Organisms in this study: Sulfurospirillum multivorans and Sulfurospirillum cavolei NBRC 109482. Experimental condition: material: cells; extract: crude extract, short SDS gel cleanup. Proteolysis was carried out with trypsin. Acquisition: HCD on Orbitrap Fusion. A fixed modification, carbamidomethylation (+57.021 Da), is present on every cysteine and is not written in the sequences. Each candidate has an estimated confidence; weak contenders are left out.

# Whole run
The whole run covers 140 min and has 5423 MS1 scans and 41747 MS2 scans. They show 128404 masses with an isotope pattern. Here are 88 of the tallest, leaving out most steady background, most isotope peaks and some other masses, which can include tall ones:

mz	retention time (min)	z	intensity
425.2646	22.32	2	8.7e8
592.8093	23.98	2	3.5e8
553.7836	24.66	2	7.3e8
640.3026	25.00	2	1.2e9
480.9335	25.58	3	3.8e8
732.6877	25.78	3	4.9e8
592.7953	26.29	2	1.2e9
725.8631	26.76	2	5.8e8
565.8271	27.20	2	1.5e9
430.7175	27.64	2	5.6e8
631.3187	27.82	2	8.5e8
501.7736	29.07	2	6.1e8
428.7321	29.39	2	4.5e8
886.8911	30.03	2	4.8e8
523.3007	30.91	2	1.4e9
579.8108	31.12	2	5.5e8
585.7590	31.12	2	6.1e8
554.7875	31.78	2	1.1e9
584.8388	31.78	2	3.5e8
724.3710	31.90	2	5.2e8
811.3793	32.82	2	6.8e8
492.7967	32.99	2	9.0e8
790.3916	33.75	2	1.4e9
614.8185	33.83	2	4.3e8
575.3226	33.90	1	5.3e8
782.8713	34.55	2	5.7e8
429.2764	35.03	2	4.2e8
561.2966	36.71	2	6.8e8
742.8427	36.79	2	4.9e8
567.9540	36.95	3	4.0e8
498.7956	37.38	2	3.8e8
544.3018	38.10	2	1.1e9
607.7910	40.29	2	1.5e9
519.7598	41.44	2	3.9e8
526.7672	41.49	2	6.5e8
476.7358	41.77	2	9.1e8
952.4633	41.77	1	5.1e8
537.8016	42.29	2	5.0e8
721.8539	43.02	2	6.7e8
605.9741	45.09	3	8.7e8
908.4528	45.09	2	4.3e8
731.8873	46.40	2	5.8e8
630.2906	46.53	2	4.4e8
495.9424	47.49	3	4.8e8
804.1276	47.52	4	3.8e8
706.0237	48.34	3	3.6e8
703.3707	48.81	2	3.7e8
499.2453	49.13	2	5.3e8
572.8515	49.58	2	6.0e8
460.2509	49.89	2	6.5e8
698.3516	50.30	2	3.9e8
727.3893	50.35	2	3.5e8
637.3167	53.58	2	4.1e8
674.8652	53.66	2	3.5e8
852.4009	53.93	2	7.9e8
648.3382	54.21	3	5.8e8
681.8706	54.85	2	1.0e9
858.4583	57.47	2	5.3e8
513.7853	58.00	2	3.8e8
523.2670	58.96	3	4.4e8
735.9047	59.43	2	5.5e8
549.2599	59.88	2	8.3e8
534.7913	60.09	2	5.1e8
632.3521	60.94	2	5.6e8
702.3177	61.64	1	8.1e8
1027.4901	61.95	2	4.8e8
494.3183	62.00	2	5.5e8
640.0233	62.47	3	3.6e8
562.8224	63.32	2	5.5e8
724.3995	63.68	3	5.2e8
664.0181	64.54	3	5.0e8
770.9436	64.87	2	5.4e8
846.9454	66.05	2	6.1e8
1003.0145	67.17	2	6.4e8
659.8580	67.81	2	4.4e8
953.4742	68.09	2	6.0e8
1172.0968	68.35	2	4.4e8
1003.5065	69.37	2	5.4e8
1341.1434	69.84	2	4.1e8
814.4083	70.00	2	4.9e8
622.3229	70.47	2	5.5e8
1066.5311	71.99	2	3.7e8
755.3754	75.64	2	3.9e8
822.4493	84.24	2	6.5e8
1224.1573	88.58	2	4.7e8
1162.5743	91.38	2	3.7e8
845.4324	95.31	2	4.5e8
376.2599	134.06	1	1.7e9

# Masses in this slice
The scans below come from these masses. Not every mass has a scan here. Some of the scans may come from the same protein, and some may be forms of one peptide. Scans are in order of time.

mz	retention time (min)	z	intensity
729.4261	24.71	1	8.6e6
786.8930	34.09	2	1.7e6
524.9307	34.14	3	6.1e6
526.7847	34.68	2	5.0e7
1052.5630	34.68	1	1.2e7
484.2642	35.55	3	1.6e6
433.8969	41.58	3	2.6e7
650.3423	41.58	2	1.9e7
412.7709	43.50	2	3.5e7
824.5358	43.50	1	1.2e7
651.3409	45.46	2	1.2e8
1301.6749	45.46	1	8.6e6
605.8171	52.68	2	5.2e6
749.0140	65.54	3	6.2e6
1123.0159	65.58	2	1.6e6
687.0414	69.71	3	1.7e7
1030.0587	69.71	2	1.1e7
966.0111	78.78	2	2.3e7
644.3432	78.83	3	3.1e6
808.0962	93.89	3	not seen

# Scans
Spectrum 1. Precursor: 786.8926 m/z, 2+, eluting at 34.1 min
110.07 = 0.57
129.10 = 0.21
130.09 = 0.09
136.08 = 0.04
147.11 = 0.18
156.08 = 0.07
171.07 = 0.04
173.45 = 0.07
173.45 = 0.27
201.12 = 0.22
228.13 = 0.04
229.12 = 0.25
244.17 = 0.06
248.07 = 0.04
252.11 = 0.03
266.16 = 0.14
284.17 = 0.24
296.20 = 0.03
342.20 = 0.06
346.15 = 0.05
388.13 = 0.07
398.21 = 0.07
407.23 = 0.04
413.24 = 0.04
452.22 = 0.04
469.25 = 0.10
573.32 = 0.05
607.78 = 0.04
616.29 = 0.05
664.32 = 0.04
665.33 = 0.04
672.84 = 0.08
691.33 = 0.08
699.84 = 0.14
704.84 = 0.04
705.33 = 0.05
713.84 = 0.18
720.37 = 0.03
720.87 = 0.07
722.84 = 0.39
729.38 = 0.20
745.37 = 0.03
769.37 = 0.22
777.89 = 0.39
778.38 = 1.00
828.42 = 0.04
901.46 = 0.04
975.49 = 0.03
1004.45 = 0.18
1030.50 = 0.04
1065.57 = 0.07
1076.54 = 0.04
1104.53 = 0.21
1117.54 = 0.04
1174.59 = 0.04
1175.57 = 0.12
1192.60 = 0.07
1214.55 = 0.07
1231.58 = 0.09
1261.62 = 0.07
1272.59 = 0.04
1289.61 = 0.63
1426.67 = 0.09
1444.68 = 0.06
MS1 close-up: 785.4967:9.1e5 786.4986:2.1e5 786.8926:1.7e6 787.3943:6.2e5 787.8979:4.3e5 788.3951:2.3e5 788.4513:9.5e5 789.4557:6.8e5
Identified fragments:
110.07	imm(H)
129.10	y1-H2O
130.09	y1-NH3
147.11	y1
201.12	a2
228.13	internal LN
229.12	b2
252.11	internal NH
266.16	y2-H2O
284.17	y2
342.20	b3
398.21	y3
452.22	y4-NH3
469.25	y4
607.78	y10-NH3++
616.29	y10++
664.32	y11-NH3++
672.84	y11++
704.84	b12-H2O++
705.33	b12-NH3++
713.84	b12++
720.37	y12-H2O++
720.87	y12-NH3++
729.38	y12++
745.37	y6
777.89	precursor-H2O++
778.38	precursor-NH3++
828.42	b7
901.46	y7
975.49	b8
1030.50	y8
1076.54	a9
1104.53	b9
1117.54	y9
1175.57	b10
1214.55	y10-NH3
1231.58	y10
1261.62	a11
1272.59	b11-NH3
1289.61	b11
1426.67	b12
Match: DLLNSERFEANHK (almost certain)
Source protein: USP-like domain-containing protein (SMUL_2828, A0AA86AQV5)

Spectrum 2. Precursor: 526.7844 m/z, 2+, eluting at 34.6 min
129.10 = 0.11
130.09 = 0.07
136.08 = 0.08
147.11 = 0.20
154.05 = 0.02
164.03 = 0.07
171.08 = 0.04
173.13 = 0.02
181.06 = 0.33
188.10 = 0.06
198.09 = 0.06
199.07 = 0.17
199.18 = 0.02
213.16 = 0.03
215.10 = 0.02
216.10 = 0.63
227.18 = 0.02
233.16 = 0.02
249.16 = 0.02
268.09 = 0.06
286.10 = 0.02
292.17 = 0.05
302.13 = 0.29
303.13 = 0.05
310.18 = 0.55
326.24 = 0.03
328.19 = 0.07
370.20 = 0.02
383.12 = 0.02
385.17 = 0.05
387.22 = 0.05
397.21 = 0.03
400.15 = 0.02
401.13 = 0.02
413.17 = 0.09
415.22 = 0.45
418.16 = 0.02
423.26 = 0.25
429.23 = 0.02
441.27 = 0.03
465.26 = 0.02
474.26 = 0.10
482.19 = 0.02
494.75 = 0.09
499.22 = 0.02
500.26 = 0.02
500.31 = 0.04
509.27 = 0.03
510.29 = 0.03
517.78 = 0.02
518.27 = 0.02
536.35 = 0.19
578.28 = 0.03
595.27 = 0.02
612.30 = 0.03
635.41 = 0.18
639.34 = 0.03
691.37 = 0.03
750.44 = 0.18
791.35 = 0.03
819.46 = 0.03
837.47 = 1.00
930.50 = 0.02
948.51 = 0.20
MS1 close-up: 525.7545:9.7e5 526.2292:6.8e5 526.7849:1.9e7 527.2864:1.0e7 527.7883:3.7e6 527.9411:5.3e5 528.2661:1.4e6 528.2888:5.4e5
Identified fragments:
129.10	y1-H2O
130.09	y1-NH3
136.08	imm(Y)
147.11	y1
188.10	a2
198.09	b2-H2O
199.07	b2-NH3
199.18	internal LI-CO
213.16	internal VL
215.10	internal DV
216.10	b2
227.18	internal LI
286.10	b3-NH3
292.17	y2-H2O
302.13	internal SDV
303.13	b3
310.18	y2
326.24	internal VLI
328.19	internal DVL
400.15	b4-H2O
401.13	b4-NH3
415.22	internal SDVL
418.16	b4
423.26	y3
441.27	internal DVLI
474.26	y8-H2O++
499.22	b5-H2O
517.78	precursor-H2O++
518.27	precursor-NH3++
536.35	y4
612.30	b6-H2O
635.41	y5
750.44	y6
819.46	y7-H2O
837.47	y7
948.51	y8-NH3
Match: SQSDVLIYK (almost certain)
Source protein: USP-like domain-containing protein (SMUL_2828, A0AA86AQV5)

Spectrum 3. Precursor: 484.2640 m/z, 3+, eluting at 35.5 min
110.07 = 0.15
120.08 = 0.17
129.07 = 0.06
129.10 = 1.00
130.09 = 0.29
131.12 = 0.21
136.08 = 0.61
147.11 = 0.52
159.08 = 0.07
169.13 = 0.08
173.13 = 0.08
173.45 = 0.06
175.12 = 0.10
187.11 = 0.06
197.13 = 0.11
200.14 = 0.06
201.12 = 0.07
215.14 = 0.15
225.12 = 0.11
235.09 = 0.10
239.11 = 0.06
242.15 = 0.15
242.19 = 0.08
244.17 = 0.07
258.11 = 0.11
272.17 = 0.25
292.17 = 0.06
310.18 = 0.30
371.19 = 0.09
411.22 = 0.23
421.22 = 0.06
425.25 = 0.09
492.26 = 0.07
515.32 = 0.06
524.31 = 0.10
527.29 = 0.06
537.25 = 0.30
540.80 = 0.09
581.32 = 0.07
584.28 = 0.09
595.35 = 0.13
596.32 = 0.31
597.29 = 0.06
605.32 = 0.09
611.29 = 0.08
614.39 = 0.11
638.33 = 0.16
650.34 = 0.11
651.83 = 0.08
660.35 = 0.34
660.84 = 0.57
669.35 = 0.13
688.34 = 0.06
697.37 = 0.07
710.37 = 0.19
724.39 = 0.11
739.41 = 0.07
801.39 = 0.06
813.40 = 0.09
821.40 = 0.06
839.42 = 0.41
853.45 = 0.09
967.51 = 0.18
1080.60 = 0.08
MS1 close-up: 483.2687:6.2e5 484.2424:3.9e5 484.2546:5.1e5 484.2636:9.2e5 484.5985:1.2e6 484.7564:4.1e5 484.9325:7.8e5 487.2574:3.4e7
Identified fragments:
129.10	y1-H2O
130.09	y1-NH3
136.08	imm(Y)
147.11	y1
197.13	internal LT-H2O
215.14	internal LT
225.12	b2-NH3
242.15	b2
242.19	internal LK
258.11	internal QE
292.17	y2-H2O
310.18	y2
371.19	b3
411.22	y3
524.31	y4
540.80	y9++
595.35	y5
596.32	y10-H2O++
605.32	y10++
660.35	y11-H2O++
660.84	y11-NH3++
669.35	y11++
710.37	b6-NH3
724.39	y6
821.40	y7-H2O
839.42	y7
967.51	y8
1080.60	y9
Match: IQELKDEALTYK (almost certain)
Source protein: Sec-independent protein translocase protein TatB homolog (SMUL_2066, A0AA86AME4)

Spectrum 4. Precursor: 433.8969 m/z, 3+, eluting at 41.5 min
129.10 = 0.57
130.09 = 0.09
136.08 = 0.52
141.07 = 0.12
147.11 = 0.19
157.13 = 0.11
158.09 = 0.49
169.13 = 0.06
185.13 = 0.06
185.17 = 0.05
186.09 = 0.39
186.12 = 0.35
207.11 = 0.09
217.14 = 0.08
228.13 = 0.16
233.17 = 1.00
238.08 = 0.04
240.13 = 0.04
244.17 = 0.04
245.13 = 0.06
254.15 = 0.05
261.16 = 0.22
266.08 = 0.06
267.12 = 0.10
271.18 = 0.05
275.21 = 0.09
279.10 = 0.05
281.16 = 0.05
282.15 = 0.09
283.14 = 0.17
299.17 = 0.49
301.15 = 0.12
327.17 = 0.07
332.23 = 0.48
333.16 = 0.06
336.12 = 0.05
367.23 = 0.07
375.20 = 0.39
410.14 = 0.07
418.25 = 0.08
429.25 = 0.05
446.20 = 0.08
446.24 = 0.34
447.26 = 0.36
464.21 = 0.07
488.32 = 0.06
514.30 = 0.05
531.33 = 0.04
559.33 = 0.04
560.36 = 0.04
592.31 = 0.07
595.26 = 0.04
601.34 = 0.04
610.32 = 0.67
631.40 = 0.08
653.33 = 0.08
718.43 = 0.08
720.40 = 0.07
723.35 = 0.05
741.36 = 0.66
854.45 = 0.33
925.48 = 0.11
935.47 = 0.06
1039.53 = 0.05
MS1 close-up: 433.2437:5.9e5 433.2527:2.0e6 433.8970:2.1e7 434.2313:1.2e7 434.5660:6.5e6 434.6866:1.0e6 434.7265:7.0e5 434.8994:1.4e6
Identified fragments:
129.10	y1-H2O
130.09	y1-NH3
136.08	imm(Y)
147.11	y1
157.13	internal AL-CO
158.09	internal NA-CO
185.13	internal AL
186.09	internal NA
186.12	internal GK
217.14	internal LM-CO
228.13	internal IN
233.17	a2
245.13	internal LM
261.16	b2
275.21	y2
279.10	internal YD
299.17	internal INA
301.15	internal DGK
332.23	y3
336.12	internal YDG
375.20	b3
410.14	internal MYD
418.25	a4
429.25	y4-H2O
446.24	b4
447.26	y4
464.21	internal YDGK
531.33	a5
559.33	b5
592.31	y5-H2O
610.32	y5
723.35	y6-H2O
741.36	y6
854.45	y7
925.48	y8
1039.53	y9
Match: FINALMYDGKK (almost certain)
Source protein: Small ribosomal subunit protein uS7 (rpsG, A0AA86AK67)

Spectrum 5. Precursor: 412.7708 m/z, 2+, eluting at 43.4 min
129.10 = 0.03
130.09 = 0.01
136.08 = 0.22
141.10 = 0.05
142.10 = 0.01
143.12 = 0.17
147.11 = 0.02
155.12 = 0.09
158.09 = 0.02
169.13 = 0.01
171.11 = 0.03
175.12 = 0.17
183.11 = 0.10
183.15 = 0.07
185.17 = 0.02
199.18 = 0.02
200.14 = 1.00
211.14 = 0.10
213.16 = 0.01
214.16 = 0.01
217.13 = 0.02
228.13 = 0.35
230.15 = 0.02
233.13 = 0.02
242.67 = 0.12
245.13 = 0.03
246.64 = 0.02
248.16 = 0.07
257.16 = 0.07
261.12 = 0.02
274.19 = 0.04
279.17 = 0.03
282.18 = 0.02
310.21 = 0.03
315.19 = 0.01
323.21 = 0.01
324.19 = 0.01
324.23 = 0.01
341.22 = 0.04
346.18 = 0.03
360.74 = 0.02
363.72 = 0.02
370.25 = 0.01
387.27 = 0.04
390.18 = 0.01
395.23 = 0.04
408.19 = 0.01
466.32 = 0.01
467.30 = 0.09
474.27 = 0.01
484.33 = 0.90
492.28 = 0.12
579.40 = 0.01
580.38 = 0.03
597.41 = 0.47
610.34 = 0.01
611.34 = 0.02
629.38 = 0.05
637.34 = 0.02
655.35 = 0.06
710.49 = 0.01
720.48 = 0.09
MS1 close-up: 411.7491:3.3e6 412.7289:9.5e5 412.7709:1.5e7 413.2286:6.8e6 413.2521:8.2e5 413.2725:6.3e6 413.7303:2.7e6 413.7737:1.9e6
Identified fragments:
158.09	y1-NH3
175.12	y1
183.15	internal IP-CO
185.17	internal IV-CO
200.14	a2
211.14	internal IP
213.16	internal IV
228.13	b2
242.67	y4++
257.16	y2-NH3
274.19	y2
310.21	internal PIV
323.21	b3-H2O
324.19	b3-NH3
324.23	internal IIP
341.22	b3
370.25	y3-NH3
387.27	y3
466.32	y4-H2O
467.30	y4-NH3
484.33	y4
580.38	y5-NH3
597.41	y5
710.49	y6
Match: NIIPIVR (almost certain)
Source protein: USP-like domain-containing protein (SMUL_2828, A0AA86AQV5)

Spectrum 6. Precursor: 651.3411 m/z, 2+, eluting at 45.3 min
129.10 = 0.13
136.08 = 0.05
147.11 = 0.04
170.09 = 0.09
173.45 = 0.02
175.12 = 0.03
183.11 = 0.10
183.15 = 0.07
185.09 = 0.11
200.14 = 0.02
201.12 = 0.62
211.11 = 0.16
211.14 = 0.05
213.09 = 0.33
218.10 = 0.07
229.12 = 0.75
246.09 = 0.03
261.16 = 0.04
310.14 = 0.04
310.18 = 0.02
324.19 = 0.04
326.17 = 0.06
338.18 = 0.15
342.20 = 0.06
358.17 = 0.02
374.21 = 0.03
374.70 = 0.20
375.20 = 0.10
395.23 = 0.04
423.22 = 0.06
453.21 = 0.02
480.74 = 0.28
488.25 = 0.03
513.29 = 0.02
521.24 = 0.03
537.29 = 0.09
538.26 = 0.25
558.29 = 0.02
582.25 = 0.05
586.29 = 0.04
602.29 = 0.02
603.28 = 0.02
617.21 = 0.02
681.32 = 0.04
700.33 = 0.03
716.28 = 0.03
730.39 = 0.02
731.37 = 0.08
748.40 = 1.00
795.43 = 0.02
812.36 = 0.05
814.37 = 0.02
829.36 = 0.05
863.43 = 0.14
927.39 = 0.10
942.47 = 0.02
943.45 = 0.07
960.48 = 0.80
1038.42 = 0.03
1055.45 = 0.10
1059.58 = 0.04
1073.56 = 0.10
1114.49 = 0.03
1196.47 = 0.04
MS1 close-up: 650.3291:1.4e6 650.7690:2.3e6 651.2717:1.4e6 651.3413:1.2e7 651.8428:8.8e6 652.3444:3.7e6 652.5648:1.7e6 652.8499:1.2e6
Identified fragments:
129.10	y1-H2O
136.08	imm(Y)
147.11	y1
183.15	internal LP-CO
185.09	internal PD-CO
201.12	a2
211.11	b2-H2O
211.14	internal LP
213.09	internal PD
229.12	b2
261.16	y2
310.14	internal PDP
324.19	b3-H2O
326.17	internal LPD
342.20	b3
358.17	y3-NH3
374.21	internal PIY
374.70	y6++
375.20	y3
423.22	internal LPDP
480.74	y8++
488.25	internal PIYN
521.24	y4-NH3
537.29	y9++
538.26	y4
586.29	internal PDPIY
602.29	internal PIYNN
700.33	internal PDPIYN
731.37	y6-NH3
748.40	y6
863.43	y7
942.47	y8-H2O
943.45	y8-NH3
960.48	y8
1073.56	y9
Match: EVLPDPIYNNK (almost certain)
Source protein: Small ribosomal subunit protein uS7 (rpsG, A0AA86AK67)

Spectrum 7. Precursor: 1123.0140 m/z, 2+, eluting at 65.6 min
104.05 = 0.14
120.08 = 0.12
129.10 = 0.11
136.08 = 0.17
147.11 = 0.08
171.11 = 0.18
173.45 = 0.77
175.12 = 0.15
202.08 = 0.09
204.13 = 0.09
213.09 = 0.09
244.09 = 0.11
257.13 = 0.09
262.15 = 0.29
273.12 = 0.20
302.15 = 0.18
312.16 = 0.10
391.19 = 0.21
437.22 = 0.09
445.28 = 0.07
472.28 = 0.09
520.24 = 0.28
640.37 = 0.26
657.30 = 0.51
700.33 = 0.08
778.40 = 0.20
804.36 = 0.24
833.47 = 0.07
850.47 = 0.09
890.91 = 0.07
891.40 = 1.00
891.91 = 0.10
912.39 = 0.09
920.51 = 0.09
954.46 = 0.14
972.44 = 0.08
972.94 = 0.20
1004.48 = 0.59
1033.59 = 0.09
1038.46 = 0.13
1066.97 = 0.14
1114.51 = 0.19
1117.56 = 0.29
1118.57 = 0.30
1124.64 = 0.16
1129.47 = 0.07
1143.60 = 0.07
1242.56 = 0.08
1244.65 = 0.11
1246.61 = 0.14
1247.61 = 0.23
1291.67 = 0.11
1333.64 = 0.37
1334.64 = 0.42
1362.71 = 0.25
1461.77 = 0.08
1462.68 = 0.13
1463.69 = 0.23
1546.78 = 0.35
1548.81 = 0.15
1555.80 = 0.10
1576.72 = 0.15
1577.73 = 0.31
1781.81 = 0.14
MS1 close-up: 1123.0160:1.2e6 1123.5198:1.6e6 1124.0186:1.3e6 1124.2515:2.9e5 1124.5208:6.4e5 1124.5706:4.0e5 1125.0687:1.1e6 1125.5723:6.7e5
Identified fragments:
104.05	imm(M)
120.08	imm(F)
136.08	imm(Y)
171.11	b2
175.12	y1
244.09	internal NE
262.15	y2
302.15	b3
391.19	y3
520.24	y4
657.30	y5
804.36	y6
890.91	y15++
891.40	y7
912.39	b8
972.44	y16++
1004.48	y8
1114.51	precursor-NH3++
1117.56	y9
1118.57	y9 isotope
1246.61	y10
1333.64	y11
1334.64	y11 isotope
1462.68	y12
1463.69	y12 isotope
1576.72	y13
Match: LGMYGFNESEIISFHEESR (almost certain)
Source protein: USP-like domain-containing protein (SMUL_2828, A0AA86AQV5)

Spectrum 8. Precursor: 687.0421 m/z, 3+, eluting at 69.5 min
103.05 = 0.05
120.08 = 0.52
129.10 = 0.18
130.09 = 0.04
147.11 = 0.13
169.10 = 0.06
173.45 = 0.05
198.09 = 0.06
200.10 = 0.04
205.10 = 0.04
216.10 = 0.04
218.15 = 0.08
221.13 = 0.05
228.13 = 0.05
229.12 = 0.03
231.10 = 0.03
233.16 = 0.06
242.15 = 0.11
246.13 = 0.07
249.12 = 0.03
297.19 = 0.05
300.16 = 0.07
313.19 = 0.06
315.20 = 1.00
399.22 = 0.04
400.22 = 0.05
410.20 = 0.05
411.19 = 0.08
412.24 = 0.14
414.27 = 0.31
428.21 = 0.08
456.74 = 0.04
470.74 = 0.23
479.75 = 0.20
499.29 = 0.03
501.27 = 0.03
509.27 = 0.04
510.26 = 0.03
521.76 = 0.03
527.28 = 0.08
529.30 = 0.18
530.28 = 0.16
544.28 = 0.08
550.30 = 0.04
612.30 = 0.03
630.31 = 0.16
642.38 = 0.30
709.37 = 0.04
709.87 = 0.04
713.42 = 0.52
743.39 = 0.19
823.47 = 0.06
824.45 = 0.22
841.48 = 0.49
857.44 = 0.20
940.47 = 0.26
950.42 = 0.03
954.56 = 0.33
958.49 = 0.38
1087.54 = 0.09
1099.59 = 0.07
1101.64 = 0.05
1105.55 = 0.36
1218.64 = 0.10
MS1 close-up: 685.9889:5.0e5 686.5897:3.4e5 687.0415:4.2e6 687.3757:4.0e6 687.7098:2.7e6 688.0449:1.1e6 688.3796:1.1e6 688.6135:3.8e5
Identified fragments:
120.08	imm(F)
129.10	y1-H2O
130.09	y1-NH3
147.11	y1
169.10	internal PA
198.09	internal NT-H2O
200.10	internal QA
216.10	internal NT
218.15	y2
221.13	internal TF-CO
228.13	internal LN
229.12	internal LD
231.10	internal ET
242.15	internal IQ
249.12	internal TF
297.19	y3-H2O
300.16	internal ALD
313.19	internal IQA
315.20	y3
399.22	internal ALDV
400.22	b4
412.24	y8-H2O++
414.27	y4
428.21	internal QALD
470.74	b9-H2O++
479.75	b9++
501.27	b5
529.30	y5
544.28	b10-H2O++
612.30	b6-H2O
630.31	b6
642.38	y6
709.37	b13++
709.87	b13++ isotope
713.42	y7
743.39	b7
823.47	y8-H2O
824.45	y8-NH3
841.48	y8
857.44	b8
940.47	b9-H2O
954.56	y9
958.49	b9
1087.54	b10-H2O
1101.64	y10
1105.55	b10
1218.64	b11
Match: KAAETELNTFIQALDVPAK (almost certain)
Source protein: USP-like domain-containing protein (SMUL_2828, A0AA86AQV5)

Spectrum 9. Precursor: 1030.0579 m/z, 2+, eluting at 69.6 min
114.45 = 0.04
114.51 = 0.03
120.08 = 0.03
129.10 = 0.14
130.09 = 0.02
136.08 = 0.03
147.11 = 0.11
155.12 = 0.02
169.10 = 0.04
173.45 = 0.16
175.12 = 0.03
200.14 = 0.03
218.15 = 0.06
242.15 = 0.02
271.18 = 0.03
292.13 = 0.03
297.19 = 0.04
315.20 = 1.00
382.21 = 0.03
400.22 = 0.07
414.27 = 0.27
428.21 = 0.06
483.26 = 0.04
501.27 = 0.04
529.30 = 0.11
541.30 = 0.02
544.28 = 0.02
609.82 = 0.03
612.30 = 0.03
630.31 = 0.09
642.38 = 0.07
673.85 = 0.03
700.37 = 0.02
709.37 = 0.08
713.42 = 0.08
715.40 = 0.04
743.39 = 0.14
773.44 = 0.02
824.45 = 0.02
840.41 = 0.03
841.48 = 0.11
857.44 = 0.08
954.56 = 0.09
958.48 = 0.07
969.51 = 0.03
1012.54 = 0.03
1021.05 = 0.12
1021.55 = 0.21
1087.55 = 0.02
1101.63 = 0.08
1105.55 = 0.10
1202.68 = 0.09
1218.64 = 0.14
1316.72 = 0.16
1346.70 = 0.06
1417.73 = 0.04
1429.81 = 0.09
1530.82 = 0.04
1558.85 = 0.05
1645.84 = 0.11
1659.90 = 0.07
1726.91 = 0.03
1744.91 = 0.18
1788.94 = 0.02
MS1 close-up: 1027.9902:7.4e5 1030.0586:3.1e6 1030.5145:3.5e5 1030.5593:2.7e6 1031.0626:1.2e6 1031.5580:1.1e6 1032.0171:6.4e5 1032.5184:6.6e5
Same neutral mass as scan 8, in a different charge state and at about the same time. The peaks in common include that scan's y3, y4, y5, y6, y7, y8, y9 and y10.
Identified fragments:
120.08	imm(F)
129.10	y1-H2O
130.09	y1-NH3
147.11	y1
169.10	internal PA
200.14	b2
218.15	y2
242.15	internal IQ
271.18	b3
297.19	y3-H2O
315.20	y3
382.21	b4-H2O
400.22	b4
414.27	y4
428.21	internal QALD
483.26	b5-H2O
501.27	b5
529.30	y5
544.28	b10-H2O++
609.82	b11++
612.30	b6-H2O
630.31	b6
642.38	y6
673.85	b12++
700.37	b13-H2O++
709.37	b13++
713.42	y7
715.40	a7
743.39	b7
824.45	y8-NH3
840.41	b8-NH3
841.48	y8
857.44	b8
954.56	y9
958.48	b9
1021.05	precursor-H2O++
1021.55	precursor-NH3++
1087.55	b10-H2O
1101.63	y10
1105.55	b10
1202.68	y11
1218.64	b11
1316.72	y12
1346.70	b12
1417.73	b13
1429.81	y13
1530.82	b14
1558.85	y14
1645.84	b15
1659.90	y15
1726.91	b16-H2O
1744.91	b16
1788.94	y16
Match: KAAETELNTFIQALDVPAK (almost certain)
Source protein: USP-like domain-containing protein (SMUL_2828, A0AA86AQV5)

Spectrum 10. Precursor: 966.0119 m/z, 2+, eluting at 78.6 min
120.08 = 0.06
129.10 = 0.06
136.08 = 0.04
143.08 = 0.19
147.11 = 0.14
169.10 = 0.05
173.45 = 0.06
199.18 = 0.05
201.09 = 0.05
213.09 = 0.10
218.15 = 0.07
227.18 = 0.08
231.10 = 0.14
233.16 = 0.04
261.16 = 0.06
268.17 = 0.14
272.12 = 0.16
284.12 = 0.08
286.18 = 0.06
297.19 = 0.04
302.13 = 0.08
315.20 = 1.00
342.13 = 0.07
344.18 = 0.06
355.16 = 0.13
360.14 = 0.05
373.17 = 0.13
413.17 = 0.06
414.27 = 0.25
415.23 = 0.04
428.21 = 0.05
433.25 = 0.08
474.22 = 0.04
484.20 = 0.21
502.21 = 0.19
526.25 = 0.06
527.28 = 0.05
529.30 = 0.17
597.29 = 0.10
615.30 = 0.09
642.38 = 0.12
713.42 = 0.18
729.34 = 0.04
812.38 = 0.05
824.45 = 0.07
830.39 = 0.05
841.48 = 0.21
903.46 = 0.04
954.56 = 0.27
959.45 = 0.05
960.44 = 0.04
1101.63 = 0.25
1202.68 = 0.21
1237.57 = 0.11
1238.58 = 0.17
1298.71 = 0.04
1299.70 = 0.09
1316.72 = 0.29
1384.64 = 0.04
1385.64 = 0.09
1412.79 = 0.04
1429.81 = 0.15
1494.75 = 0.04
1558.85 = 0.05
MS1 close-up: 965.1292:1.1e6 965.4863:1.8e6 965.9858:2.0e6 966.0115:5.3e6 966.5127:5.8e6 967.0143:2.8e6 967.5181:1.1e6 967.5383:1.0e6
Against scan 9, the neutral mass is about 128.09 Da lighter. Recurring here: that scan's y7, y8, y9, y10, y11, y12, y13 and y14. Shifted by that mass: that scan's b3 to 143.08 (b2 here), b4 to 272.12 (b3 here), b5 to 373.17 (b4 here), b6 to 502.21 (b5 here), b7 to 615.30 (b6 here).
Identified fragments:
120.08	imm(F)
129.10	y1-H2O
143.08	b2
147.11	y1
169.10	internal PA
201.09	internal AE
213.09	internal ET-H2O
218.15	y2
231.10	internal ET
233.16	internal FI-CO
261.16	internal FI
268.17	internal VPA
272.12	b3
284.12	internal AET-H2O
297.19	y3-H2O
302.13	internal AET
315.20	y3
342.13	internal ETE-H2O
344.18	internal TEL
355.16	b4-H2O
360.14	internal ETE
373.17	b4
414.27	y4
428.21	internal QALD
474.22	a5
484.20	b5-H2O
502.21	b5
529.30	y5
597.29	b6-H2O
615.30	b6
642.38	y6
713.42	y7
729.34	b7
812.38	b8-H2O
824.45	y8-NH3
830.39	b8
841.48	y8
954.56	y9
959.45	b9-H2O
960.44	b9-NH3
1101.63	y10
1202.68	y11
1298.71	y12-H2O
1299.70	y12-NH3
1316.72	y12
1412.79	y13-NH3
1429.81	y13
1558.85	y14
Match: AAETELNTFIQALDVPAK (almost certain)
Source protein: USP-like domain-containing protein (SMUL_2828, A0AA86AQV5)

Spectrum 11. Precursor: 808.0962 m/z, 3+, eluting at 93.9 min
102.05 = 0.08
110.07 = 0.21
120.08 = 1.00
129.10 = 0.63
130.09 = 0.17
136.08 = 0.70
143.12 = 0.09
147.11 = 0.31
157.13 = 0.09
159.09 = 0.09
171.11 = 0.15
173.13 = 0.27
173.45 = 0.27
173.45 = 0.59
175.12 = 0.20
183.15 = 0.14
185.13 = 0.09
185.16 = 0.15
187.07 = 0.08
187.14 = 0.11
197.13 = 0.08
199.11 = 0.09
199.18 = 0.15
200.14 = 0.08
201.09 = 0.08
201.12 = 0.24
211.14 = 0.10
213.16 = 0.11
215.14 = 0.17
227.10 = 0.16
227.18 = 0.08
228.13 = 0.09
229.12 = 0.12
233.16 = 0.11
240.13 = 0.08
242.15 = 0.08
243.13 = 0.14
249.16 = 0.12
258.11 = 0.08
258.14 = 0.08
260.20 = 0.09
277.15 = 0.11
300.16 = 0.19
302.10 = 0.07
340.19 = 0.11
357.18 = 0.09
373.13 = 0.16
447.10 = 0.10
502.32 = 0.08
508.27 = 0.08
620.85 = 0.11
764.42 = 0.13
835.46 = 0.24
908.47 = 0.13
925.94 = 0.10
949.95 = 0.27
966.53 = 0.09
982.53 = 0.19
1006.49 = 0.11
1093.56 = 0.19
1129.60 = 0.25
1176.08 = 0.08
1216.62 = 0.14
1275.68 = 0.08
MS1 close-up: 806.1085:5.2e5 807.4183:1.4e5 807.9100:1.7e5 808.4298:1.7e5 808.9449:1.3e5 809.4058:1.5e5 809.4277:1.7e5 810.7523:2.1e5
Identified fragments:
102.05	imm(E)
110.07	imm(H)
120.08	imm(F)
129.10	y1-H2O
130.09	y1-NH3
147.11	y1
187.07	b2
258.14	y2-H2O
300.16	b3
502.32	y4
764.42	y6
835.46	y7
982.53	y8
1093.56	b11
1129.60	y9
1216.62	y10
1275.68	b13-H2O
Match: ADLVAIHTTGNISFFAFDLLEK (highly likely)
Source protein: USP-like domain-containing protein (SMUL_2828, A0AA86AQV5)

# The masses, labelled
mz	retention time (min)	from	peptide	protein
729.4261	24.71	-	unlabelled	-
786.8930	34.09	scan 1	DLLNSERFEANHK	USP-like domain-containing protein (A0AA86AQV5)
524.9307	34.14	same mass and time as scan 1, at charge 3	DLLNSERFEANHK	USP-like domain-containing protein (A0AA86AQV5)
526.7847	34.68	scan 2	SQSDVLIYK	USP-like domain-containing protein (A0AA86AQV5)
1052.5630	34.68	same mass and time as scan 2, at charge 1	SQSDVLIYK	USP-like domain-containing protein (A0AA86AQV5)
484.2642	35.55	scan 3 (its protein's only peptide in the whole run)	IQELKDEALTYK	Sec-independent protein translocase protein TatB homolog (A0AA86AME4) (rests on one peptide)
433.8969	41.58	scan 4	FINALMYDGKK	rpsG
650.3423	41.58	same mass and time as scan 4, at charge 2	FINALMYDGKK	rpsG
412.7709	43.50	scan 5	NIIPIVR	USP-like domain-containing protein (A0AA86AQV5)
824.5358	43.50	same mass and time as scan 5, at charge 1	NIIPIVR	USP-like domain-containing protein (A0AA86AQV5)
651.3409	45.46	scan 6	EVLPDPIYNNK	rpsG
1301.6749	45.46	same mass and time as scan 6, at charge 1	EVLPDPIYNNK	rpsG
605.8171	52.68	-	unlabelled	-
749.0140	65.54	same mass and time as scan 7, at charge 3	LGMYGFNESEIISFHEESR	USP-like domain-containing protein (A0AA86AQV5)
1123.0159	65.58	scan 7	LGMYGFNESEIISFHEESR	USP-like domain-containing protein (A0AA86AQV5)
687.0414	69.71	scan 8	KAAETELNTFIQALDVPAK	USP-like domain-containing protein (A0AA86AQV5)
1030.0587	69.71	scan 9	KAAETELNTFIQALDVPAK	USP-like domain-containing protein (A0AA86AQV5)
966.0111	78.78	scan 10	AAETELNTFIQALDVPAK	USP-like domain-containing protein (A0AA86AQV5)
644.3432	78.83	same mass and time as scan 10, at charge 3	AAETELNTFIQALDVPAK	USP-like domain-containing protein (A0AA86AQV5)
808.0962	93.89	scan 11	ADLVAIHTTGNISFFAFDLLEK	USP-like domain-containing protein (A0AA86AQV5)

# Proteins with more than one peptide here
- Scans 1, 2, 5, 7, 8, 9, 10 and 11: 7 peptides of USP-like domain-containing protein (SMUL_2828, A0AA86AQV5). These scans cover residues 182-226, 228-240 and 244-274 of its 278 residues.
- Scans 4 and 6: 2 peptides of Small ribosomal subunit protein uS7 (rpsG, A0AA86AK67). These scans cover residues 10-20 and 25-35 of its 156 residues.